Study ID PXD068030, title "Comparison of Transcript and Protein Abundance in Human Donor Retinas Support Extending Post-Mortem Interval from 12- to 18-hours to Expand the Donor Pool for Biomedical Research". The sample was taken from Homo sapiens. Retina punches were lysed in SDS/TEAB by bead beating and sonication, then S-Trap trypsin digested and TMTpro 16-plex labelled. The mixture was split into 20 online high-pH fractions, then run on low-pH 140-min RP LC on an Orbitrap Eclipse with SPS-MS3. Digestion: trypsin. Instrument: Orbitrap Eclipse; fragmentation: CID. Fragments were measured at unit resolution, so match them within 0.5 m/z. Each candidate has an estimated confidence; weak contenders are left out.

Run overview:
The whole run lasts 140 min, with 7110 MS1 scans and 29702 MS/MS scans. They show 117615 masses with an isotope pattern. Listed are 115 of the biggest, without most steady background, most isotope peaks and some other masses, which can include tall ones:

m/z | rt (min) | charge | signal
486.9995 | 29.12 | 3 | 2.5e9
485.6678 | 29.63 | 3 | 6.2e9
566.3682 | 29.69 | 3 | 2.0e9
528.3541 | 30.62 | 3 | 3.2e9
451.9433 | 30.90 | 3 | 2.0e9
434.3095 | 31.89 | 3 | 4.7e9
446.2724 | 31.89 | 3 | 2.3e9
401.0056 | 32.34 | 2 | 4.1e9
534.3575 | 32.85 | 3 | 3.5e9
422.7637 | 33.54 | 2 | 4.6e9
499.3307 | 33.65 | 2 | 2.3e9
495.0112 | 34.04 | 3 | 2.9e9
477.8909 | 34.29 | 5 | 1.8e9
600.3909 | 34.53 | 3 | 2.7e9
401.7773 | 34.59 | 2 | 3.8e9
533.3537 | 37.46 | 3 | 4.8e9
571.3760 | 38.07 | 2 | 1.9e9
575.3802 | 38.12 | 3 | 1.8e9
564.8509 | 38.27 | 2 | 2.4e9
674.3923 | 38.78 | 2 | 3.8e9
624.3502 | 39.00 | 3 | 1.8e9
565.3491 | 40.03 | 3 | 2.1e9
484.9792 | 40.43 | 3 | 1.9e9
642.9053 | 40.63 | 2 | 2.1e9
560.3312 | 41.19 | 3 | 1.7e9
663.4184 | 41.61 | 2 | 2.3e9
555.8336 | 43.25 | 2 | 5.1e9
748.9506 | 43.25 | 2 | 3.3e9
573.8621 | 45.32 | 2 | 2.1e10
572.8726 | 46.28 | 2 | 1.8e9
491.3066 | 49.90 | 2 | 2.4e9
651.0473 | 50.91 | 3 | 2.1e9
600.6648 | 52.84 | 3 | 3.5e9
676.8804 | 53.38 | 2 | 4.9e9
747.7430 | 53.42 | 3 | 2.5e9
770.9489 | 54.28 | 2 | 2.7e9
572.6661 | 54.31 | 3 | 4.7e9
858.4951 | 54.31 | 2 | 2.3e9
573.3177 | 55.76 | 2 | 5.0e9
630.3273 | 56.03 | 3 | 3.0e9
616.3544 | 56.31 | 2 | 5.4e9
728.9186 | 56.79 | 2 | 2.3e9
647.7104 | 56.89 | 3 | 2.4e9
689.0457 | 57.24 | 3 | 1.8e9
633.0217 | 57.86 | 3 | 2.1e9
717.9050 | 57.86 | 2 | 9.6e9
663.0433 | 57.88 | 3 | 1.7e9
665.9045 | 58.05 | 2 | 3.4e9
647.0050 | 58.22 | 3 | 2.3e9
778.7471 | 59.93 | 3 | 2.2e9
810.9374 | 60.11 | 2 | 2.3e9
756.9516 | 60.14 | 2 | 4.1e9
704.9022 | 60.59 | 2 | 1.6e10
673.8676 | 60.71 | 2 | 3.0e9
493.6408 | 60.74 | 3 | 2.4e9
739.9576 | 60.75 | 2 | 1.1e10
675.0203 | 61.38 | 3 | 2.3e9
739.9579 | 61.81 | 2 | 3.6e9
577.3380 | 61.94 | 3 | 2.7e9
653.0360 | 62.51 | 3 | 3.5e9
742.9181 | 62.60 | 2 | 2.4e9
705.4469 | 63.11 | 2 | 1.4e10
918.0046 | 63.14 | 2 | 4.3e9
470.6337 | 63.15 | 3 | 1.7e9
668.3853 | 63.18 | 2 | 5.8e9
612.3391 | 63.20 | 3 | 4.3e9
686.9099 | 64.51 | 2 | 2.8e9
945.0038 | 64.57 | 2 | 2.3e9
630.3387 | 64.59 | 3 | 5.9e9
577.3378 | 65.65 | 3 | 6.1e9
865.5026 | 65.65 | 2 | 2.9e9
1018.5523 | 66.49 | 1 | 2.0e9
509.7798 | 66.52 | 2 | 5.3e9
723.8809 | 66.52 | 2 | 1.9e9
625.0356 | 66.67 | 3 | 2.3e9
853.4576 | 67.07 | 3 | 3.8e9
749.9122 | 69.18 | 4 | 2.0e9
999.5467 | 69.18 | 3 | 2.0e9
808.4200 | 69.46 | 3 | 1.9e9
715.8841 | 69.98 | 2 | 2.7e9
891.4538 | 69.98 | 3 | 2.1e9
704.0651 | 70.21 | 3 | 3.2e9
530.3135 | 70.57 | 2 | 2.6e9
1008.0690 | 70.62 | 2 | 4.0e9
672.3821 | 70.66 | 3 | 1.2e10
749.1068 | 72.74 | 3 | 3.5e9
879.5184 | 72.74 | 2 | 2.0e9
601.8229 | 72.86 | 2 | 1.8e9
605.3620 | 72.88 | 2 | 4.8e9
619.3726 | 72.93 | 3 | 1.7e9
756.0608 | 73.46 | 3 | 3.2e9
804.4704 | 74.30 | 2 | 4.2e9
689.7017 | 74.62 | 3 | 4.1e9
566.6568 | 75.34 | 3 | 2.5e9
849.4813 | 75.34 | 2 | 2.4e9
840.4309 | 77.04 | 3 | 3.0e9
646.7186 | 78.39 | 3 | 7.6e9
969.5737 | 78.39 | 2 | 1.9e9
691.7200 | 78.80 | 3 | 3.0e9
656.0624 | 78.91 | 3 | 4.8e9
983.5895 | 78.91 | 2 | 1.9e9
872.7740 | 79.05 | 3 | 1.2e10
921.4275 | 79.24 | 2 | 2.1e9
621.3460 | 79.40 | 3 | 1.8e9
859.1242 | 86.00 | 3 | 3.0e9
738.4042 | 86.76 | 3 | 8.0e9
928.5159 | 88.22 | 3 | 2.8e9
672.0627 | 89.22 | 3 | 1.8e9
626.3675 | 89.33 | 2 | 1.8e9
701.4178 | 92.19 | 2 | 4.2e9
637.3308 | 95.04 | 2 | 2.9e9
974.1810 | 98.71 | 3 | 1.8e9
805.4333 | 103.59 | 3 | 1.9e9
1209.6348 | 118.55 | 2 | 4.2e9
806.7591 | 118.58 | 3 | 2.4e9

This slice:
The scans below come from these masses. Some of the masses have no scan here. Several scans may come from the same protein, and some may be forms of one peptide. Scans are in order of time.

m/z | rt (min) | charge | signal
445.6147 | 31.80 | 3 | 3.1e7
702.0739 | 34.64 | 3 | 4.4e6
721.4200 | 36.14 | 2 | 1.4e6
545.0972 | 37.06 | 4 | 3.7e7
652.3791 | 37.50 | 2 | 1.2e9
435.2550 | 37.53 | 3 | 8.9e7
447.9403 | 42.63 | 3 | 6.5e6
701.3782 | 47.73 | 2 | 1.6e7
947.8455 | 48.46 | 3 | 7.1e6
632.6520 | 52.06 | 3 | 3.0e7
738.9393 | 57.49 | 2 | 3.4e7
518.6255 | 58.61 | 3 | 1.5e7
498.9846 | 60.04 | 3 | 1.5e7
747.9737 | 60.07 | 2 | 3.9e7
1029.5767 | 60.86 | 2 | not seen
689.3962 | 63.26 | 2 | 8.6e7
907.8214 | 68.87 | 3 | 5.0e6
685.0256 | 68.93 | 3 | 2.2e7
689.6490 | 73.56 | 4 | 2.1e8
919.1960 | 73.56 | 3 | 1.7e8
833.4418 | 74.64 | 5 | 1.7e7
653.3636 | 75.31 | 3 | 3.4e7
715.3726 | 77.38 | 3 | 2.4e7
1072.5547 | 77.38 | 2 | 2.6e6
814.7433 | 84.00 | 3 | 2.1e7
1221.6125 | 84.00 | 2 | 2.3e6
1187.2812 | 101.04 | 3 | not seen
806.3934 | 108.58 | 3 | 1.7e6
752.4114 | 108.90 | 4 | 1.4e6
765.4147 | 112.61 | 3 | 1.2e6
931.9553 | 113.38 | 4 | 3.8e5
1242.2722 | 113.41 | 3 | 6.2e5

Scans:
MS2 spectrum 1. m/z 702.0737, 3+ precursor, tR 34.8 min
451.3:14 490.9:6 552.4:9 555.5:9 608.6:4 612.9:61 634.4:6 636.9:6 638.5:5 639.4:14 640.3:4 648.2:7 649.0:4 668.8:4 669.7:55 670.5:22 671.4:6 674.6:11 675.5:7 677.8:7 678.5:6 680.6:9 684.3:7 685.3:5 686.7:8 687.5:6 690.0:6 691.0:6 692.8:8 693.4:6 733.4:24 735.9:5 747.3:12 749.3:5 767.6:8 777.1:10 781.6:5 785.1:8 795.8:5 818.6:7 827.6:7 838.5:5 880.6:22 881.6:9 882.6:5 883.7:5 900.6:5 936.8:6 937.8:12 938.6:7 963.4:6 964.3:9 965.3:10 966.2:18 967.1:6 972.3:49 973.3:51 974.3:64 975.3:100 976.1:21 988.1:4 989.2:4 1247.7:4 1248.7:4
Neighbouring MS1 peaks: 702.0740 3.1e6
Putative peptide: (+304.21)-NK(+304.21)EEDLQSTK(+304.21)
Reliability: confident, 99%
Annotated peaks: 451.3 = y1, 552.4 = y2, 555.5 = b4++, 612.9 = b5++, 639.4 = y3, 640.3 = y3 iso1, 669.7 = b6++, 733.4 = b7++, 767.6 = y4, 777.1 = b8++, 827.6 = b9++, 880.6 = y5, 881.6 = y5 iso1

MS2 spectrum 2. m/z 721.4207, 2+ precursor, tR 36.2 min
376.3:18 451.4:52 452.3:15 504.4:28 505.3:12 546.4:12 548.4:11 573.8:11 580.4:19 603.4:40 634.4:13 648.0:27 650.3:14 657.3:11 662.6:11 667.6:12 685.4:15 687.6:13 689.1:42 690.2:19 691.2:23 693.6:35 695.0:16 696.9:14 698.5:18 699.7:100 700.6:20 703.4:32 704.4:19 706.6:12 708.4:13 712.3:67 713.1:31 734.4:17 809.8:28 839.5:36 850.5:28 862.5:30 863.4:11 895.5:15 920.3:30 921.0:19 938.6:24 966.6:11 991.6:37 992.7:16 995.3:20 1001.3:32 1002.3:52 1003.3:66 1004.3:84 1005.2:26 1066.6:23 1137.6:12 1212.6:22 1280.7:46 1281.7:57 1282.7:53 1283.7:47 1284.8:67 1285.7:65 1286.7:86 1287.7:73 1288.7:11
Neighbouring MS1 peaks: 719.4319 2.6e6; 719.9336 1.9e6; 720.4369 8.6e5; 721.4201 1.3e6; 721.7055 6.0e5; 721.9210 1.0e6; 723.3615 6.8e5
Putative peptide: (+304.21)-AQVMQEK(+304.21)
Reliability: confident, 99%
Annotated peaks: 376.3 = b1, 451.4 = y1, 452.3 = y1 iso1, 504.4 = b2, 505.3 = b2 iso1, 580.4 = y2, 603.4 = b3, 708.4 = y3, 712.3 = precursor-H2O++, 734.4 = b4, 839.5 = y4, 862.5 = b5, 863.4 = b5 iso1, 938.6 = y5, 991.6 = b6, 992.7 = b6 iso1, 1066.6 = y6

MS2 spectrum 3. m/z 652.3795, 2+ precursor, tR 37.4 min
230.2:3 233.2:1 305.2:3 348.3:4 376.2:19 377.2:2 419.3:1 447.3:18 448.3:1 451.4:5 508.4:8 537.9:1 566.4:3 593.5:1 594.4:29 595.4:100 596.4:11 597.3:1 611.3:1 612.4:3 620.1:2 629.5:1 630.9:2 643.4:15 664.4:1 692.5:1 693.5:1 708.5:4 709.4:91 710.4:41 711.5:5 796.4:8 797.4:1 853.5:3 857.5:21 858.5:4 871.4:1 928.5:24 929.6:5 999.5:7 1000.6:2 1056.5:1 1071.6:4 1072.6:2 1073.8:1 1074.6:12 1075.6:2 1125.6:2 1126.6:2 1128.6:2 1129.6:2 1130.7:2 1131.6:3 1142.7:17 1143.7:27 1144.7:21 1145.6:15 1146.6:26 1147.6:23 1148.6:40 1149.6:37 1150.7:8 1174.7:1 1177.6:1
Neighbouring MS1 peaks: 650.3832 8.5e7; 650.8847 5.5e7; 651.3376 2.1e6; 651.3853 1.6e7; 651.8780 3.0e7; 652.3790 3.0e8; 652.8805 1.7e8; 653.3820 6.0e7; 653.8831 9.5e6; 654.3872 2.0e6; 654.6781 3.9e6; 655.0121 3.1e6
Putative peptide: (+304.21)-M(+15.99)GSLGSK(+304.21)
Reliability: probable, 85%
Annotated peaks: 451.4 = y1, 595.4 = y3, 643.4 = precursor-H2O++, 708.5 = y4, 709.4 = b4, 710.4 = b4 iso1, 853.5 = b6

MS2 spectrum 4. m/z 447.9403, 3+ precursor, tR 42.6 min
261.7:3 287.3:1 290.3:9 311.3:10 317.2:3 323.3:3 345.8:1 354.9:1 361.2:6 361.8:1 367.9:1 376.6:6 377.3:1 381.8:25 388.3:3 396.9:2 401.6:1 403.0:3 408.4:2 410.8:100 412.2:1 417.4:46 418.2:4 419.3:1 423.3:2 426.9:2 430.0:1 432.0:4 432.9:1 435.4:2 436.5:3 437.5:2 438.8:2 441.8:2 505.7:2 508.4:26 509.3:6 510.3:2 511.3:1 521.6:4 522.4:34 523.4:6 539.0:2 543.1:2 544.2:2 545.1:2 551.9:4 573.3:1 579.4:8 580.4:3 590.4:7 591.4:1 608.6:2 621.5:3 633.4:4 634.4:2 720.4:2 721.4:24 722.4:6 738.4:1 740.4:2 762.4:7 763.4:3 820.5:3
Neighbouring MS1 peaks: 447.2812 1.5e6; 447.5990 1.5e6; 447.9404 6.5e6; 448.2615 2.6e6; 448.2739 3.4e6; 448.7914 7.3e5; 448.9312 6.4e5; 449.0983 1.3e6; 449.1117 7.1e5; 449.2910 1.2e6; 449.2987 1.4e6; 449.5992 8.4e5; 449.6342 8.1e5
Putative peptide: (+304.21)-MSPTIGK(+304.21)
Reliability: likely, 80%
Annotated peaks: 311.3 = y3++, 417.4 = b5++, 508.4 = y2, 509.3 = y2 iso1, 621.5 = y3, 721.4 = b4

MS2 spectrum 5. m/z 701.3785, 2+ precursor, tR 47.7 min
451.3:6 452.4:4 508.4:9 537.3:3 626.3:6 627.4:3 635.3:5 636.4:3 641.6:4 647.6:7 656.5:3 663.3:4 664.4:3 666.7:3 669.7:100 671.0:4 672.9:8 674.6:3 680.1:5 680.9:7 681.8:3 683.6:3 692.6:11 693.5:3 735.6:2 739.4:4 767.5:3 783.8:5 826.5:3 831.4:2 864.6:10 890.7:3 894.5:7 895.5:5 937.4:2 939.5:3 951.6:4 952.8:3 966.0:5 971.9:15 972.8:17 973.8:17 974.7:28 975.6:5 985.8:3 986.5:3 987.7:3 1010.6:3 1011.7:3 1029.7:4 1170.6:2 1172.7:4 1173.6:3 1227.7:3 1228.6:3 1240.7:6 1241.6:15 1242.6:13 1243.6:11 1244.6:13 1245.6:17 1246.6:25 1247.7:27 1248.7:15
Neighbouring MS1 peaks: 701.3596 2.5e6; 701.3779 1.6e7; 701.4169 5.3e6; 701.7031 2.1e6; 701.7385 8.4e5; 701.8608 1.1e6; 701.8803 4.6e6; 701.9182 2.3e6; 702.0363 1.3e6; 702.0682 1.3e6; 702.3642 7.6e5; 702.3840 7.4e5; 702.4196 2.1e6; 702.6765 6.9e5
Putative peptide: (+304.21)-SAYLSC(+57.02)LQR
Reliability: probable, 90%
Annotated peaks: 626.3 = b3, 627.4 = b3 iso1, 663.3 = y5, 692.6 = precursor-H2O++, 739.4 = b4, 826.5 = b5, 939.5 = y7, 986.5 = b6, 1010.6 = y8, 1227.7 = b8

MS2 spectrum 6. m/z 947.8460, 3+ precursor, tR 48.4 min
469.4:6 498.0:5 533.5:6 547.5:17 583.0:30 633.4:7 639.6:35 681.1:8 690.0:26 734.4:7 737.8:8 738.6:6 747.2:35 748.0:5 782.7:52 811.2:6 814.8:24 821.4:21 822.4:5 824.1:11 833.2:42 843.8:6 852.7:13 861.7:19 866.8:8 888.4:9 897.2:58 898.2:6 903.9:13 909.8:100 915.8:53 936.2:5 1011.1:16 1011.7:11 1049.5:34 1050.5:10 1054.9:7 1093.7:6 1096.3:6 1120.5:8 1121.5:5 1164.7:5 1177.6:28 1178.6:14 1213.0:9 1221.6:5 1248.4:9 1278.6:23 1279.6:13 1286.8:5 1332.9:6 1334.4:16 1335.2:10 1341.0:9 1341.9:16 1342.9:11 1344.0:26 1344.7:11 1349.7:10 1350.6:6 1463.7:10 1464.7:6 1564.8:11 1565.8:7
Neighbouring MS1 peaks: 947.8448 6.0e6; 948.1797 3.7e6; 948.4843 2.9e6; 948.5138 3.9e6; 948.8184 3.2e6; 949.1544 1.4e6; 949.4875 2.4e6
Putative peptide: (+304.21)-K(+304.21)AEGVALTNATGAVESTSQAGDR
Reliability: confident, 99%
Annotated peaks: 469.4 = b3++, 498.0 = b4++, 547.5 = b5++, 583.0 = b6++, 633.4 = y6, 639.6 = b7++ or y13++, 690.0 = b8++, 734.4 = y7, 747.2 = b9++, 782.7 = b10++ or y16++, 821.4 = y8, 822.4 = y8 iso1, 824.1 = b11-H2O++, 833.2 = b11++, 852.7 = b12-H2O++, 861.7 = b12++, 897.2 = b13++, 909.8 = a3, 1011.1 = b15++, 1049.5 = y10, 1050.5 = y10 iso1, 1054.9 = b16++, 1093.7 = b5, 1096.3 = b17-H2O++, 1120.5 = y11, 1121.5 = y11 iso1, 1164.7 = b6, 1177.6 = y12, 1178.6 = y12 iso1, 1213.0 = b19++, 1248.4 = b20++, 1278.6 = y13, 1279.6 = y13 iso1, 1334.4 = b22++, 1349.7 = y14, 1350.6 = y14 iso1, 1463.7 = y15, 1464.7 = y15 iso1, 1564.8 = y16, 1565.8 = y16 iso1

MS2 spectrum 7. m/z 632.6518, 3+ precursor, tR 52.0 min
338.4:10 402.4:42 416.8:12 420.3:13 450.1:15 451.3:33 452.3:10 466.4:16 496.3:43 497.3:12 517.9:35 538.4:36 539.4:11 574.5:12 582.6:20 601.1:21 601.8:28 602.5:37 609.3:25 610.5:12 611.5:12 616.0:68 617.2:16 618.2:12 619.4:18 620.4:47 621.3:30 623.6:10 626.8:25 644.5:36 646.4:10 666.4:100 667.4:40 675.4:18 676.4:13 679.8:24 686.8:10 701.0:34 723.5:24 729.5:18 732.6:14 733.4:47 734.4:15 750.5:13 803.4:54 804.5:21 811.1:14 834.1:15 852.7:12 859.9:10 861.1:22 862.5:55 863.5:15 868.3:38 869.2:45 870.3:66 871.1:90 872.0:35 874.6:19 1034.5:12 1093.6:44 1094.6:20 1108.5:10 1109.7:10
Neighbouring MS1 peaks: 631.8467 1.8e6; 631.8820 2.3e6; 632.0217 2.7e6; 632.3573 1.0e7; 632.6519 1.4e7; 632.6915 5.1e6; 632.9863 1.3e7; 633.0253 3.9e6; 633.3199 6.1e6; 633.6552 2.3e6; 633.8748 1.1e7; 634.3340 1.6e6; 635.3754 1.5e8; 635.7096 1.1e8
Putative peptide: (+304.21)-EWIEC(+57.02)AHGIGYTR
Reliability: confident, 99%
Annotated peaks: 402.4 = y7++, 496.3 = y4, 497.3 = y4 iso1, 517.9 = y9++, 538.4 = b6-H2O++, 582.6 = y10++, 609.3 = y5, 610.5 = y5 iso1, 616.0 = b7++, 620.4 = b2, 626.8 = precursor-H2O+++, 644.5 = b8++, 666.4 = y6, 667.4 = y6 iso1, 701.0 = b9++, 729.5 = b10++, 733.4 = b3, 734.4 = b3 iso1, 803.4 = y7, 804.5 = y7 iso1, 811.1 = b11++, 852.7 = b12-H2O++, 862.5 = b4, 863.5 = b4 iso1, 874.6 = y8, 1034.5 = y9, 1093.6 = b6, 1094.6 = b6 iso1

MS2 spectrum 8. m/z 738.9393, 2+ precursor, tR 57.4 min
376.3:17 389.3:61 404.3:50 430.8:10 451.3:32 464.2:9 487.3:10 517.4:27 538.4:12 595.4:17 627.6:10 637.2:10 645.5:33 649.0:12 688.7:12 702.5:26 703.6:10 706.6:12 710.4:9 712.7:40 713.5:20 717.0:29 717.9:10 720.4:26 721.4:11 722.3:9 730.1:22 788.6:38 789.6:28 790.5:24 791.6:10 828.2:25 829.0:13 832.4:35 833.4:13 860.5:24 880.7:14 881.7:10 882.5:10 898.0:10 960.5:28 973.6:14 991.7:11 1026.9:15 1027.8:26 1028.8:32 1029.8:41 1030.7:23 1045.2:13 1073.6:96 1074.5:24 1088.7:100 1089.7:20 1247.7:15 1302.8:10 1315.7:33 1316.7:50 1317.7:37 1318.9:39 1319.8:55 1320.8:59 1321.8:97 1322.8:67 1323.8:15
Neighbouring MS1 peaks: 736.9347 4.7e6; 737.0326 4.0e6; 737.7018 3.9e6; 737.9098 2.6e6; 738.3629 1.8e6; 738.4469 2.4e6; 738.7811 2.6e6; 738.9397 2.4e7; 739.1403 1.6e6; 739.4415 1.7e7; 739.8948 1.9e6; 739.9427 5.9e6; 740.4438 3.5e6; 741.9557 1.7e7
Putative peptide: (+304.21)-VLQSQLDTLR
Reliability: confident, 99%
Annotated peaks: 376.3 = a1, 389.3 = y3, 404.3 = b1, 517.4 = b2, 645.5 = b3, 730.1 = precursor-H2O++, 832.4 = y7, 833.4 = y7 iso1, 860.5 = b5, 960.5 = y8, 973.6 = b6, 1073.6 = y9, 1074.5 = y9 iso1, 1088.7 = b7, 1089.7 = b7 iso1, 1302.8 = b9

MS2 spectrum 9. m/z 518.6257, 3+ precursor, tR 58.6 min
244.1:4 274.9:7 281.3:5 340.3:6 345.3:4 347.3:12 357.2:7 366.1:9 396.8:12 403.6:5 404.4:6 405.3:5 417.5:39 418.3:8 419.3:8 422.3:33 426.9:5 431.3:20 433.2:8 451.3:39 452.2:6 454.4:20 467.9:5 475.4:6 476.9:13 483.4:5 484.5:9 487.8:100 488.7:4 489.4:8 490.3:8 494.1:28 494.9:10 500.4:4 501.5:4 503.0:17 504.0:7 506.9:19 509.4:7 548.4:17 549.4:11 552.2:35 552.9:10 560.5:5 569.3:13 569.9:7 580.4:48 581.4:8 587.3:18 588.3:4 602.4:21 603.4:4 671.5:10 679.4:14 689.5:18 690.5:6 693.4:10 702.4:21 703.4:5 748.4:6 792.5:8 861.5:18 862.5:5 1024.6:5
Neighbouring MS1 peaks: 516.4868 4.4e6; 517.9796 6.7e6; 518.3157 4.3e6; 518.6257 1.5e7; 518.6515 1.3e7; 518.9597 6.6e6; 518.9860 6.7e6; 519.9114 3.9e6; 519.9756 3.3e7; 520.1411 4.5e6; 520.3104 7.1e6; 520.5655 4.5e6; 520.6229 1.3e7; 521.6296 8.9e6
Putative peptide: (+304.21)-ALLSYDGLNQR
Reliability: confident, 99%
Annotated peaks: 426.9 = b5++, 433.2 = y7++, 475.4 = b6-H2O++, 476.9 = y8++, 484.5 = b6++, 489.4 = b2, 560.5 = b8-H2O++, 569.3 = b8++, 587.3 = y5, 588.3 = y5 iso1, 602.4 = b3, 603.4 = b3 iso1, 671.5 = b4-H2O, 689.5 = b4, 702.4 = y6, 703.4 = y6 iso1, 1024.6 = b7

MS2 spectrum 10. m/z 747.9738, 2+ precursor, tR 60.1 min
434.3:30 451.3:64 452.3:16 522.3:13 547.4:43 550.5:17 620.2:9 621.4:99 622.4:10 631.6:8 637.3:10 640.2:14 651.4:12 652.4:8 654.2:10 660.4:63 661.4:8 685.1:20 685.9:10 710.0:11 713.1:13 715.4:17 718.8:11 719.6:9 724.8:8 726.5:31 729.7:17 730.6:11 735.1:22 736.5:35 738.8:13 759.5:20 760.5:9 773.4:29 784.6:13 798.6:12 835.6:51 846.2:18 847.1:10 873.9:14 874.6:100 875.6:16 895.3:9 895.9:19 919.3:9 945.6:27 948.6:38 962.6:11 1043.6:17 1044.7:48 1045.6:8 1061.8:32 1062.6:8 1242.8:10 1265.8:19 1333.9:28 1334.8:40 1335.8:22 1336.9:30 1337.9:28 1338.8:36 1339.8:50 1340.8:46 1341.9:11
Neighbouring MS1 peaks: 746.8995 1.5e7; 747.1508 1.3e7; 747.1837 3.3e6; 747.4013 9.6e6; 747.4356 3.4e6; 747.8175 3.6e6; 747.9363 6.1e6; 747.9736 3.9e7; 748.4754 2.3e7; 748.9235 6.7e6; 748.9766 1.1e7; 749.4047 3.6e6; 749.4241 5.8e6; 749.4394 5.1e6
Putative peptide: (+304.21)-EIIVDAVK(+304.21)
Reliability: confident, 99%
Annotated peaks: 434.3 = b1, 451.3 = y1, 452.3 = y1 iso1, 547.4 = b2, 550.5 = y2, 621.4 = y3, 622.4 = y3 iso1, 660.4 = b3, 661.4 = b3 iso1, 736.5 = y4, 759.5 = b4, 760.5 = b4 iso1, 835.6 = y5, 874.6 = b5, 875.6 = b5 iso1, 945.6 = b6, 948.6 = y6, 1044.7 = b7, 1045.6 = b7 iso1, 1061.8 = y7, 1062.6 = y7 iso1

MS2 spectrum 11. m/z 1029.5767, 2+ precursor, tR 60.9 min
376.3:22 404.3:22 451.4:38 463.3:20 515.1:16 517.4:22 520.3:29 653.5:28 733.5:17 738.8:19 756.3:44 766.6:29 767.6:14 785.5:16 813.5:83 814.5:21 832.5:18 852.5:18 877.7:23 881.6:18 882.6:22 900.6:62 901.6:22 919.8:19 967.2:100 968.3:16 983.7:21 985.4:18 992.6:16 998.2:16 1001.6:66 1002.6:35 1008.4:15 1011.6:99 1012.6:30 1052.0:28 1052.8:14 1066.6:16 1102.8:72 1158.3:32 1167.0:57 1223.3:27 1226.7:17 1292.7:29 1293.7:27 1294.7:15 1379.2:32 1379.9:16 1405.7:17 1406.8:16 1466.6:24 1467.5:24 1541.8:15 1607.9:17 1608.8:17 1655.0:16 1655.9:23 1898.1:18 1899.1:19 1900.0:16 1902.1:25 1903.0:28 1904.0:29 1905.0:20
Putative peptide: (+304.21)-VLSEVC(+57.02)GQDITTK(+304.21)
Reliability: confident, 99%
Annotated peaks: 376.3 = a1, 404.3 = b1, 451.4 = y1, 517.4 = b2, 653.5 = y3, 733.5 = b4, 766.6 = y4, 767.6 = y4 iso1, 832.5 = b5, 881.6 = y5, 992.6 = b6, 1066.6 = y7, 1226.7 = y8, 1292.7 = b9, 1293.7 = b9 iso1, 1405.7 = b10, 1406.8 = b10 iso1, 1541.8 = y11, 1607.9 = b12, 1608.8 = b12 iso1, 1655.0 = y12

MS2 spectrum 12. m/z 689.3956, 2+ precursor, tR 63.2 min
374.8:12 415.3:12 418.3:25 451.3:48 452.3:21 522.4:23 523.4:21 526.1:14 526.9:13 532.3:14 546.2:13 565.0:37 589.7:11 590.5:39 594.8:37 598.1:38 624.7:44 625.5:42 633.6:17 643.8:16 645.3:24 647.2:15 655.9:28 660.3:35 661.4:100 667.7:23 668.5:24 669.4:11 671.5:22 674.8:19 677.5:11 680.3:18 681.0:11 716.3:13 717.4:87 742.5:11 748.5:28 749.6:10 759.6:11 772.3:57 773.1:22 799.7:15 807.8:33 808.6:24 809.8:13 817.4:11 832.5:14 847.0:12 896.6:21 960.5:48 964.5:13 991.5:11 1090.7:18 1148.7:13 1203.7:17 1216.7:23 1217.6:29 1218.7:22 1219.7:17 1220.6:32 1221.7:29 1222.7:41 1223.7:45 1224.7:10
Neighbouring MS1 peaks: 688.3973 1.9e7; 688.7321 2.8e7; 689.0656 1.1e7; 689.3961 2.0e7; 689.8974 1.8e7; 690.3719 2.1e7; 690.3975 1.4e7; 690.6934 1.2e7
Putative peptide: (+304.21)-LGADVC(+57.02)AVLR
Reliability: probable, 95%
Annotated peaks: 418.3 = b1, 661.4 = b4, 680.3 = precursor-H2O++, 717.4 = y6, 742.5 = b5-H2O, 832.5 = y7, 960.5 = y9, 991.5 = b7, 1090.7 = b8, 1203.7 = b9

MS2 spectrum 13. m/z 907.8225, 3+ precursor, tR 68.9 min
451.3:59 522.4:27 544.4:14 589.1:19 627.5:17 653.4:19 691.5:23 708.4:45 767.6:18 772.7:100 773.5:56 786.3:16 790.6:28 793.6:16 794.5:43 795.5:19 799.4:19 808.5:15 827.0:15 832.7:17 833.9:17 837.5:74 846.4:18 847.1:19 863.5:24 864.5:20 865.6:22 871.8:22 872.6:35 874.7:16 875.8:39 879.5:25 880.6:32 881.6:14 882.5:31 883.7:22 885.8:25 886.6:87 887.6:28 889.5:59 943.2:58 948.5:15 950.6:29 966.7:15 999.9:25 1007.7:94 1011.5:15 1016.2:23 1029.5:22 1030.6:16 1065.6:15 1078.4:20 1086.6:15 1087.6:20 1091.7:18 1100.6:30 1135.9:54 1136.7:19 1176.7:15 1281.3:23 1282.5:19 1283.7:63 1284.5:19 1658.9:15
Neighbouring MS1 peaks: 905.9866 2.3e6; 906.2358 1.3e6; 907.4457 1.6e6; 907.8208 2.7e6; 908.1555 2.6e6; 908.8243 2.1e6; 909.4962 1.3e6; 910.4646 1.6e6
Putative peptide: (+304.21)-TSVVVGTWNQEEHIEWAK(+304.21)
Reliability: confident, 99%
Annotated peaks: 451.3 = y1, 522.4 = y2, 544.4 = y6++, 691.5 = b4, 708.4 = y3, 790.6 = b5, 794.5 = y10++, 837.5 = y4, 886.6 = b13++, 943.2 = b14++, 948.5 = b7, 950.6 = y5, 966.7 = y13++, 1007.7 = b15++, 1016.2 = y14++, 1065.6 = y15++, 1087.6 = y6, 1091.7 = b16-H2O++, 1100.6 = b16++, 1135.9 = b17++

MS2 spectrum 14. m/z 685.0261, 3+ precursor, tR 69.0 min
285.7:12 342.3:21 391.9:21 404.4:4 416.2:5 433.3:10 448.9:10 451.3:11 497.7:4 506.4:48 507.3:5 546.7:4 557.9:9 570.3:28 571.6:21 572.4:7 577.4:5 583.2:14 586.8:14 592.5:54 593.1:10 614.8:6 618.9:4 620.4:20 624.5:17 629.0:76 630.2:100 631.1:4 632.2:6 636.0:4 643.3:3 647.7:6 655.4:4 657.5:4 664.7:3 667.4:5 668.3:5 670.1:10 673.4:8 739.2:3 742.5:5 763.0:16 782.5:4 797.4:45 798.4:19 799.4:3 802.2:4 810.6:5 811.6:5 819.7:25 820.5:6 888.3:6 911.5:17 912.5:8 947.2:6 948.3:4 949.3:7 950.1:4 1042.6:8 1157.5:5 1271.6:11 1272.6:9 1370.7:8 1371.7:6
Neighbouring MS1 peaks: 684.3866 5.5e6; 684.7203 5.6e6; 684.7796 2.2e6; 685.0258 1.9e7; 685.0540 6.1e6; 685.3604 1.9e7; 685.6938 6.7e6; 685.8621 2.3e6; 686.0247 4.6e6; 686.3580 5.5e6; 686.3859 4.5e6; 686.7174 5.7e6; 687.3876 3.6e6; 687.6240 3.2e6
Putative peptide: (+304.21)-QHIVNDMNPGNLHLF
Reliability: confident, 99%
Annotated peaks: 285.7 = b2++, 342.3 = b3++, 391.9 = b4++, 416.2 = y3, 433.3 = b1, 448.9 = b5++, 506.4 = b6++, 570.3 = b2, 571.6 = b7++, 592.5 = b13+++, 629.0 = b8++, 630.2 = b14+++, 643.3 = y5, 655.4 = a3, 742.5 = y13++, 763.0 = b11++, 782.5 = b4, 797.4 = y7, 798.4 = y7 iso1, 819.7 = b12++, 911.5 = y8, 912.5 = y8 iso1, 1042.6 = y9, 1157.5 = y10, 1271.6 = y11, 1272.6 = y11 iso1, 1370.7 = y12, 1371.7 = y12 iso1

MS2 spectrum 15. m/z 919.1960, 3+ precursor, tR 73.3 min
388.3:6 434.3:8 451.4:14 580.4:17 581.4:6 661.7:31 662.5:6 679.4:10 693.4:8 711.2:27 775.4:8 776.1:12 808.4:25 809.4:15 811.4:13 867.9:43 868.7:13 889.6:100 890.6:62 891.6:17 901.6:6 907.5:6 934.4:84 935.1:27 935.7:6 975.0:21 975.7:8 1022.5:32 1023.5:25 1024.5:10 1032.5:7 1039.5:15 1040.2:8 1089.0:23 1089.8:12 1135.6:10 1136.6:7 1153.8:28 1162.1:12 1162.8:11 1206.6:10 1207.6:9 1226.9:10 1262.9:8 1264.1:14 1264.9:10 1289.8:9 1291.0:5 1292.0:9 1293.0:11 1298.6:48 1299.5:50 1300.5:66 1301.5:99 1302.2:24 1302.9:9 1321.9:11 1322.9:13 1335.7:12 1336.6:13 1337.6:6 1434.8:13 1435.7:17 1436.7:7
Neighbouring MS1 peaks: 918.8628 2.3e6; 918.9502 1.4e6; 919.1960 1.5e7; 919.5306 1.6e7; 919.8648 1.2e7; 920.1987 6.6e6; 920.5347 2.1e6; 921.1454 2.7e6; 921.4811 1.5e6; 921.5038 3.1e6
Putative peptide: (+304.21)-EMQDVDLAEVK(+304.21)PLVEK(+304.21)
Reliability: confident, 99%
Annotated peaks: 434.3 = b1, 451.4 = y1, 580.4 = y2, 581.4 = y2 iso1, 661.7 = y6++, 679.4 = y3, 693.4 = b3, 711.2 = y7++, 775.4 = y8++ or y4-NH3, 808.4 = b4, 809.4 = b4 iso1, 811.4 = y9++, 867.9 = y10++, 889.6 = y5, 890.6 = y5 iso1, 907.5 = b5, 934.4 = b11++, 975.0 = y12++, 1022.5 = b6, 1023.5 = b6 iso1, 1032.5 = y13++, 1039.5 = b13++, 1089.0 = b14++, 1135.6 = b7, 1136.6 = b7 iso1, 1162.1 = y15++, 1206.6 = b8, 1207.6 = b8 iso1, 1321.9 = y6, 1335.7 = b9, 1434.8 = b10

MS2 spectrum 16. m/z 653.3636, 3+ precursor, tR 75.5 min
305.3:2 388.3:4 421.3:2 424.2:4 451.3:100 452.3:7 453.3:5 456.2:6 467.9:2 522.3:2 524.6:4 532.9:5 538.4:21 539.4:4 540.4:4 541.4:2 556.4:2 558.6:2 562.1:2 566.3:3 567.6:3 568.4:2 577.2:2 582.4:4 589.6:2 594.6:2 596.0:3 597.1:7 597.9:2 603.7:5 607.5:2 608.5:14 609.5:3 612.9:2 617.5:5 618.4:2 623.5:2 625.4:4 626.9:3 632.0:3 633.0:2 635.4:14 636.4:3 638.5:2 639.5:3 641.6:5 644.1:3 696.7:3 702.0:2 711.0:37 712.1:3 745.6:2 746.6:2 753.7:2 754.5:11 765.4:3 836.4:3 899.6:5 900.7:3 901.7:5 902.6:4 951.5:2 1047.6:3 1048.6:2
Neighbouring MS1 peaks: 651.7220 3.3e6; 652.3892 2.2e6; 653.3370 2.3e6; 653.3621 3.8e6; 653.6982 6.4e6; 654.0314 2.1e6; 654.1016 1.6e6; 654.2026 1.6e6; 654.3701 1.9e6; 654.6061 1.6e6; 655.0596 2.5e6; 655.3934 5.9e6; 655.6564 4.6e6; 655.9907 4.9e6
Putative peptide: (+304.21)-LSEMADLENLSK(+304.21)
Reliability: probable, 90%
Annotated peaks: 451.3 = y1, 452.3 = y1 iso1, 538.4 = y2, 539.4 = y2 iso1, 711.0 = b10++, 754.5 = b11++, 836.4 = b5, 951.5 = b6

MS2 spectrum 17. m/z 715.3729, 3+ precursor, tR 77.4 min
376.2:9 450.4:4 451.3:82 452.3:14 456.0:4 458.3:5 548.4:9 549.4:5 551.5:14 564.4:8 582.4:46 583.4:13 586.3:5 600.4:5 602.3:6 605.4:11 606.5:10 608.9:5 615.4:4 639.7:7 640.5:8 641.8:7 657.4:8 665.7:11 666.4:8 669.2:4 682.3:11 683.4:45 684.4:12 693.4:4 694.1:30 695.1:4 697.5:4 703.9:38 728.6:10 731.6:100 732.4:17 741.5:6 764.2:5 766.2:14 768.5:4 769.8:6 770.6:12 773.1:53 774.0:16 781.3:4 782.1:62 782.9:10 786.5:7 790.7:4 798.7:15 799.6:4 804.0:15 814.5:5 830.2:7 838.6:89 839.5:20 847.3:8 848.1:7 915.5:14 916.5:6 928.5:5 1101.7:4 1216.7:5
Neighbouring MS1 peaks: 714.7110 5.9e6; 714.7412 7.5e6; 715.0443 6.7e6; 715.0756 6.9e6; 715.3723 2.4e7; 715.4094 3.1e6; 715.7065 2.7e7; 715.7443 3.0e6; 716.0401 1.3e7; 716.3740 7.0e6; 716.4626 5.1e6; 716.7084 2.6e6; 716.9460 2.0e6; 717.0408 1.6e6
Putative peptide: (+304.21)-APLAEEWDNMTMK(+304.21)
Reliability: confident, 99%
Annotated peaks: 376.2 = b1, 451.3 = y1, 452.3 = y1 iso1, 458.3 = b6++, 551.5 = b7++, 564.4 = y2-H2O, 582.4 = y2, 583.4 = y2 iso1, 586.3 = b3, 608.9 = b8++, 615.4 = y7++, 657.4 = b4, 665.7 = b9++, 683.4 = y3, 684.4 = y3 iso1, 731.6 = b10++, 768.5 = b5-H2O, 773.1 = b11-H2O++, 782.1 = b11++, 786.5 = b5, 814.5 = y4, 838.6 = b12-H2O++, 915.5 = b6, 916.5 = b6 iso1, 928.5 = y5, 1101.7 = b7, 1216.7 = b8

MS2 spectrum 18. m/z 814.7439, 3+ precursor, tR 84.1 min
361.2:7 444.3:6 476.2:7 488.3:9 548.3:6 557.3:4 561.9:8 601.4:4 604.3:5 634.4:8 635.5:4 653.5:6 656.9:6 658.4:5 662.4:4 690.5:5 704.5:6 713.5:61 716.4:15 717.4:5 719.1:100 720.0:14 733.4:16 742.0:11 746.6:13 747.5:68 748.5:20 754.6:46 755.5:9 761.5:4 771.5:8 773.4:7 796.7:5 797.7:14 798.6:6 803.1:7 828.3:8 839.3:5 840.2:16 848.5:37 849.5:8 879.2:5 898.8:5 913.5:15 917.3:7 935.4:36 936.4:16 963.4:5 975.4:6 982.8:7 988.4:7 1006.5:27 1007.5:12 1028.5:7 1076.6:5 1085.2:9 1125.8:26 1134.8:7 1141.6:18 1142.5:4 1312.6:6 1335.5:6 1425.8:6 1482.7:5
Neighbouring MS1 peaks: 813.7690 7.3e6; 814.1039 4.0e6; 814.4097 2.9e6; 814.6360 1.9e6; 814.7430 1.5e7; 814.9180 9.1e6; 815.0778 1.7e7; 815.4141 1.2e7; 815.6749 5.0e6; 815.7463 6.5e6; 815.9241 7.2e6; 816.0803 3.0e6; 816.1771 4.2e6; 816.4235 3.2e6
Putative peptide: (+304.21)-SEIIPMFSNLASDEQDSVR
Reliability: confident, 99%
Annotated peaks: 361.2 = y3, 476.2 = y4, 488.3 = b6++, 604.3 = y5, 634.4 = b3, 635.5 = b3 iso1, 653.5 = b9-H2O++, 662.4 = b9++, 716.4 = y6-NH3, 717.4 = y6-NH3 iso1, 719.1 = b10++, 733.4 = y6, 747.5 = b4, 748.5 = b4 iso1, 754.6 = b11++, 797.7 = b12++, 848.5 = y15++, 917.3 = y8-H2O, 935.4 = y8, 936.4 = y8 iso1, 988.4 = y9-H2O, 1006.5 = y9, 1007.5 = y9 iso1, 1085.2 = b17++, 1125.8 = b18-H2O++, 1134.8 = b18++

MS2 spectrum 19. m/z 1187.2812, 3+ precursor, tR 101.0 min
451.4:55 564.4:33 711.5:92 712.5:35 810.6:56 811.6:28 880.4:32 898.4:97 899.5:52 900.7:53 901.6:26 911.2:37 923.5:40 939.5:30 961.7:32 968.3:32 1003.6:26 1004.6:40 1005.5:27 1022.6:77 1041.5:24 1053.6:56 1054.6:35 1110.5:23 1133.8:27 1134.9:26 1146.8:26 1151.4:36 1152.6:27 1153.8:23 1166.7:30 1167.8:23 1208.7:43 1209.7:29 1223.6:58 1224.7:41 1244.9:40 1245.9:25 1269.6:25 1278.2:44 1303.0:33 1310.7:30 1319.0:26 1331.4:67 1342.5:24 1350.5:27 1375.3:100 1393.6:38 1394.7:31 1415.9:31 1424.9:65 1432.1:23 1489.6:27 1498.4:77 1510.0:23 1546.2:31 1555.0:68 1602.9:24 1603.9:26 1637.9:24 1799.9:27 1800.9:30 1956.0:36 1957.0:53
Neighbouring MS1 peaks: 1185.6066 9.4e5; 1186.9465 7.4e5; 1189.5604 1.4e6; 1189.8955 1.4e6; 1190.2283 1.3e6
Putative peptide: (+304.21)-DLDSYPDLGIEN(+0.98)YGVSM(+15.99)TTLNEVFLK(+304.21) isolated at M+1
Reliability: probable, 85%
Annotated peaks: 451.4 = y1, 564.4 = y2, 711.5 = y3, 712.5 = y3 iso1, 810.6 = y4, 811.6 = y4 iso1, 880.4 = y13++ or b5-H2O, 898.4 = b5, 899.5 = b5 iso1, 900.7 = b13++, 939.5 = y5, 961.7 = y14++, 1022.6 = b16++, 1053.6 = y6, 1054.6 = y6 iso1, 1110.5 = b7, 1146.8 = b18++, 1166.7 = y7, 1167.8 = y7 iso1, 1223.6 = b8, 1224.7 = b8 iso1, 1310.7 = b21++, 1331.4 = y21++, 1375.3 = b22++, 1415.9 = b23-H2O++, 1424.9 = b23++, 1498.4 = b24++, 1555.0 = b25++, 1602.9 = y11, 1603.9 = y11 iso1, 1637.9 = b12, 1957.0 = b15

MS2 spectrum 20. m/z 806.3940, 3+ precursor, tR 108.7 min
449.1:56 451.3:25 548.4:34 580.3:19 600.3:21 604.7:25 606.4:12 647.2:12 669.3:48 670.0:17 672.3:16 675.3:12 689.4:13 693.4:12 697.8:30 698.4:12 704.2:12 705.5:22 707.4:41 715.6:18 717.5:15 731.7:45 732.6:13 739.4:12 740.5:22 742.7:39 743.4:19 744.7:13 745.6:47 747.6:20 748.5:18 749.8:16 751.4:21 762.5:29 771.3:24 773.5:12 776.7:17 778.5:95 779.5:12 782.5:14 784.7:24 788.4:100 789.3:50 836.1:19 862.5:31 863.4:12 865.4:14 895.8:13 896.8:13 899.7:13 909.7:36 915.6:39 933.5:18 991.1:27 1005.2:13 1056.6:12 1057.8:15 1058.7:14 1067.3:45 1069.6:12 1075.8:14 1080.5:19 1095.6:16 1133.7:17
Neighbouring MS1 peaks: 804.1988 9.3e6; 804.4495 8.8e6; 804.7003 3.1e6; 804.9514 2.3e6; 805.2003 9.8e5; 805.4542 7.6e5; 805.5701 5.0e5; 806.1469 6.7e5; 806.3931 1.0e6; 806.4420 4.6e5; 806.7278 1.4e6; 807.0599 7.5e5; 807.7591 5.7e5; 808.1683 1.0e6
Putative peptide: (+304.21)-LFTDGDAALEFADFYDFR
Reliability: probable, 90%
Annotated peaks: 600.3 = y4, 669.3 = b10++, 742.7 = b11++, 778.5 = b12++, 836.1 = b13++, 862.5 = y6, 863.4 = y6 iso1, 909.7 = b14++, 933.5 = y7, 991.1 = b15++, 1080.5 = y8, 1095.6 = b8

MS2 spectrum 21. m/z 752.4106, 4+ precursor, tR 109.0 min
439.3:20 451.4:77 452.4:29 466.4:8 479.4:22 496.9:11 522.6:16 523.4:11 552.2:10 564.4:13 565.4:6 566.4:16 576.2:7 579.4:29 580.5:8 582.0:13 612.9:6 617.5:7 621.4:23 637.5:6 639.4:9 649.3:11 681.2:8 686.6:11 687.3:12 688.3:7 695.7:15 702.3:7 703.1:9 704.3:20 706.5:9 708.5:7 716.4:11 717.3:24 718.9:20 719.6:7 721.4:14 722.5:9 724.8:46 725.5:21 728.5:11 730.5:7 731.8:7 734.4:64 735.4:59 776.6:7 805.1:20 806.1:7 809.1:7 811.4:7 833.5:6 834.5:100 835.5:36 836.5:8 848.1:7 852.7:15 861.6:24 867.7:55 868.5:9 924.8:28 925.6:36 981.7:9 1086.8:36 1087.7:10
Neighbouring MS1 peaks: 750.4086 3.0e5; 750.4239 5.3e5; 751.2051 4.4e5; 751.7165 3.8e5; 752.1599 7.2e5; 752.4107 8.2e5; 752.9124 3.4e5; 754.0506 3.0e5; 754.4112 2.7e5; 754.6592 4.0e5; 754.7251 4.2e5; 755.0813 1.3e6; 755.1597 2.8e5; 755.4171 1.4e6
Putative peptide: (+304.21)-FPDGIPLLDPIDDMGIQDQGLK(+304.21) isolated at M+1
Reliability: confident, 99%
Annotated peaks: 451.4 = y1, 496.9 = y6++, 564.4 = y2, 565.4 = y2 iso1, 582.0 = y8++, 621.4 = y3, 721.4 = b4, 834.5 = b5, 835.5 = b5 iso1, 848.1 = b13-H2O++, 867.7 = y13++, 981.7 = y15++, 1086.8 = y17++

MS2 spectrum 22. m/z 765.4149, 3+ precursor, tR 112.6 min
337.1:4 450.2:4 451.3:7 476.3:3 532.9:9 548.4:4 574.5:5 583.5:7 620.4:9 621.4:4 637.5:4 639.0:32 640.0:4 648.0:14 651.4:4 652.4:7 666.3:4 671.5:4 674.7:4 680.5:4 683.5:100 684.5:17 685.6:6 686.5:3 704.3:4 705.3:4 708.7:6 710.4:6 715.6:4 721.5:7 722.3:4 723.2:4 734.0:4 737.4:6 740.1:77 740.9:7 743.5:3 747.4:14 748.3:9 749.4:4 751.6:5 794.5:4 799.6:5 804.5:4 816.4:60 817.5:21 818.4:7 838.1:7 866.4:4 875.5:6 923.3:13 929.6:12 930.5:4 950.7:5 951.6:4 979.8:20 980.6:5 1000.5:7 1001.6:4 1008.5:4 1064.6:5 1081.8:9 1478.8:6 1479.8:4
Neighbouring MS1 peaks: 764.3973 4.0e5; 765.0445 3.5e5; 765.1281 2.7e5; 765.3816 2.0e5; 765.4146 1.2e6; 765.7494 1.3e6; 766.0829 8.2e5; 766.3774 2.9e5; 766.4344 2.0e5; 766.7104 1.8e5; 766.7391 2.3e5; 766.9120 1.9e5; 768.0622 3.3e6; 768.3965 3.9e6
Putative peptide: (+304.21)-IEQEFLTEALPVGLIGM(+15.99)N
Reliability: probable, 90%
Annotated peaks: 337.1 = y3, 450.2 = y4, 532.9 = b6++, 620.4 = y6, 621.4 = y6 iso1, 648.0 = b8++, 683.5 = b9++, 740.1 = b10++, 804.5 = b4, 816.4 = y8, 817.5 = y8 iso1, 838.1 = b12++, 923.3 = b14++, 929.6 = y9, 930.5 = y9 iso1, 979.8 = b15++, 1000.5 = y10, 1001.6 = y10 iso1, 1064.6 = b6, 1081.8 = b17++, 1478.8 = b10, 1479.8 = b10 iso1

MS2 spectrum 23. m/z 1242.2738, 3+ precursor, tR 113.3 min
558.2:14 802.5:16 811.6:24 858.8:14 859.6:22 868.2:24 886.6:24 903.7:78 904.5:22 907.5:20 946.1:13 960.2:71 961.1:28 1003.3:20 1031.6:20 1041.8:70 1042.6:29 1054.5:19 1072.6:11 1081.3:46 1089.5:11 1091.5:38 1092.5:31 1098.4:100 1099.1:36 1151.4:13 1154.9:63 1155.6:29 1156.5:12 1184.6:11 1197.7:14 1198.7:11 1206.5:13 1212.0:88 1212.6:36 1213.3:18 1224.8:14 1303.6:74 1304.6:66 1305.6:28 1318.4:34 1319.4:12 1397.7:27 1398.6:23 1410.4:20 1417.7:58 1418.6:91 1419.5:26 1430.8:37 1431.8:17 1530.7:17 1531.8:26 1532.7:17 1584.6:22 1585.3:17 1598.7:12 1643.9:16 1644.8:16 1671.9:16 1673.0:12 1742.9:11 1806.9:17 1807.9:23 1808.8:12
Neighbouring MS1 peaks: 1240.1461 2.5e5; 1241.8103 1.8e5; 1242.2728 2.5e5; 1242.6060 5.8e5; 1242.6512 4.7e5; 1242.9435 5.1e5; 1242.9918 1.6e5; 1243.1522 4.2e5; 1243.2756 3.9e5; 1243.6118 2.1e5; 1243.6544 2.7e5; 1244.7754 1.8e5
Putative peptide: (+304.21)-DEDQDYIVDHSIAIYLLNPDGLFTDYYGR
Reliability: probable, 90%
Annotated peaks: 558.2 = y4, 811.6 = b11++, 868.2 = b12++, 903.7 = b13++ or y15++, 907.5 = b5, 960.2 = b14++, 1041.8 = b15++, 1091.5 = y9, 1092.5 = y9 iso1, 1098.4 = b16++, 1154.9 = b17++, 1206.5 = y10, 1212.0 = b18++, 1213.3 = y21-H2O++, 1303.6 = y11, 1304.6 = y11 iso1, 1397.7 = b9, 1398.6 = b9 iso1, 1417.7 = y12, 1530.7 = y13, 1584.6 = b25++, 1643.9 = y14, 1644.8 = y14 iso1, 1806.9 = y15, 1807.9 = y15 iso1

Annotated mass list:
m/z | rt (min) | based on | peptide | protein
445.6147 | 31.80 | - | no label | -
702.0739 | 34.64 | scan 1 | (+304.21)-NK(+304.21)EEDLQSTK(+304.21) | ERLEC1
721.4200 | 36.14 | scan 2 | (+304.21)-AQVMQEK(+304.21) | CCDC127
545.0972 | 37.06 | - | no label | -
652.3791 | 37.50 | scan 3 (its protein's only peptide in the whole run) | (+304.21)-M(+15.99)GSLGSK(+304.21) | ARL14 (rests on one peptide)
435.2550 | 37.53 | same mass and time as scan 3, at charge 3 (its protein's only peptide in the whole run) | (+304.21)-M(+15.99)GSLGSK(+304.21) | ARL14 (rests on one peptide)
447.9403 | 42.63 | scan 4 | (+304.21)-MSPTIGK(+304.21) (uncertain) | MTREX, if the peptide is right
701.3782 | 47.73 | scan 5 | (+304.21)-SAYLSC(+57.02)LQR | CCDC127
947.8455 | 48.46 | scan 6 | (+304.21)-K(+304.21)AEGVALTNATGAVESTSQAGDR | PACSIN1
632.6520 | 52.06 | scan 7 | (+304.21)-EWIEC(+57.02)AHGIGYTR | NDUFS5
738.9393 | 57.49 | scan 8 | (+304.21)-VLQSQLDTLR | TRIM3
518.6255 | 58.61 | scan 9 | (+304.21)-ALLSYDGLNQR | EPDR1
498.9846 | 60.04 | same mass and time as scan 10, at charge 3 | (+304.21)-EIIVDAVK(+304.21) | RRM2B
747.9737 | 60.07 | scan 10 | (+304.21)-EIIVDAVK(+304.21) | RRM2B
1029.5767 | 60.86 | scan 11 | (+304.21)-VLSEVC(+57.02)GQDITTK(+304.21) | PPP2R1A
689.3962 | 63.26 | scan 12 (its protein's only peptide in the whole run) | (+304.21)-LGADVC(+57.02)AVLR | PMVK (rests on one peptide)
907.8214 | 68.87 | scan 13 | (+304.21)-TSVVVGTWNQEEHIEWAK(+304.21) | ERLEC1
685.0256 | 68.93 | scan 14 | (+304.21)-QHIVNDMNPGNLHLF | NDRG1
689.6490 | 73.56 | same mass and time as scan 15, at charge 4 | (+304.21)-EMQDVDLAEVK(+304.21)PLVEK(+304.21) | NDRG1
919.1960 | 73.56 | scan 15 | (+304.21)-EMQDVDLAEVK(+304.21)PLVEK(+304.21) | NDRG1
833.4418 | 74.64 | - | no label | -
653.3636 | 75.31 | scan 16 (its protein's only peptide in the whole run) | (+304.21)-LSEMADLENLSK(+304.21) | ABCA8 (rests on one peptide)
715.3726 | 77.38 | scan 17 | (+304.21)-APLAEEWDNMTMK(+304.21) | MAOB
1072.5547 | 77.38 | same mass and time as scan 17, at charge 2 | (+304.21)-APLAEEWDNMTMK(+304.21) | MAOB
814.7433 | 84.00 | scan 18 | (+304.21)-SEIIPMFSNLASDEQDSVR | PPP2R1A
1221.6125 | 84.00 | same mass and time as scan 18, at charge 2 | (+304.21)-SEIIPMFSNLASDEQDSVR | PPP2R1A
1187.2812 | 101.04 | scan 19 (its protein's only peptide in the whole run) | (+304.21)-DLDSYPDLGIEN(+0.98)YGVSM(+15.99)TTLNEVFLK(+304.21) isolated at M+1 | ABCA8 (rests on one peptide)
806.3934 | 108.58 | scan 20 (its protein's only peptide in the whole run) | (+304.21)-LFTDGDAALEFADFYDFR | ZNF622 (rests on one peptide)
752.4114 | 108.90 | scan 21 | (+304.21)-FPDGIPLLDPIDDMGIQDQGLK(+304.21) isolated at M+1 | MTREX
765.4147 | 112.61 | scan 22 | (+304.21)-IEQEFLTEALPVGLIGM(+15.99)N | RRM2B
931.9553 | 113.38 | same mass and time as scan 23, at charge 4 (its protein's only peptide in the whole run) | (+304.21)-DEDQDYIVDHSIAIYLLNPDGLFTDYYGR | SCO2 (rests on one peptide)
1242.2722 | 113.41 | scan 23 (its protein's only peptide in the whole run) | (+304.21)-DEDQDYIVDHSIAIYLLNPDGLFTDYYGR | SCO2 (rests on one peptide)

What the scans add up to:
- Scans 1 and 13: 2 peptides of Endoplasmic reticulum lectin 1 (ERLEC1, Q96DZ1). These scans cover residues 291-300 and 374-391 of its 483 residues.
- Scans 2 and 5: 2 peptides of Coiled-coil domain-containing protein 127 (CCDC127, Q96BQ5). These scans cover residues 125-131 and 139-147 of its 260 residues.
- Scans 10 and 22: 2 peptides of Ribonucleoside-diphosphate reductase subunit M2 B (RRM2B, Q7LG56). These scans cover residues 253-278 of its 351 residues.
- Scans 11 and 18: 2 peptides of Serine/threonine-protein phosphatase 2A 65 kDa regulatory subunit A alpha isoform (PPP2R1A, P30153). These scans cover residues 203-221 and 507-519 of its 589 residues.
- Scans 14 and 15: 2 peptides of Protein NDRG1 (NDRG1, Q92597). These scans cover residues 4-19 and 213-227 of its 394 residues.
- Scans 16 and 19: 2 peptides of ABC-type organic anion transporter ABCA8 (ABCA8, O94911). These scans cover residues 547-558 and 764-789 of its 1621 residues.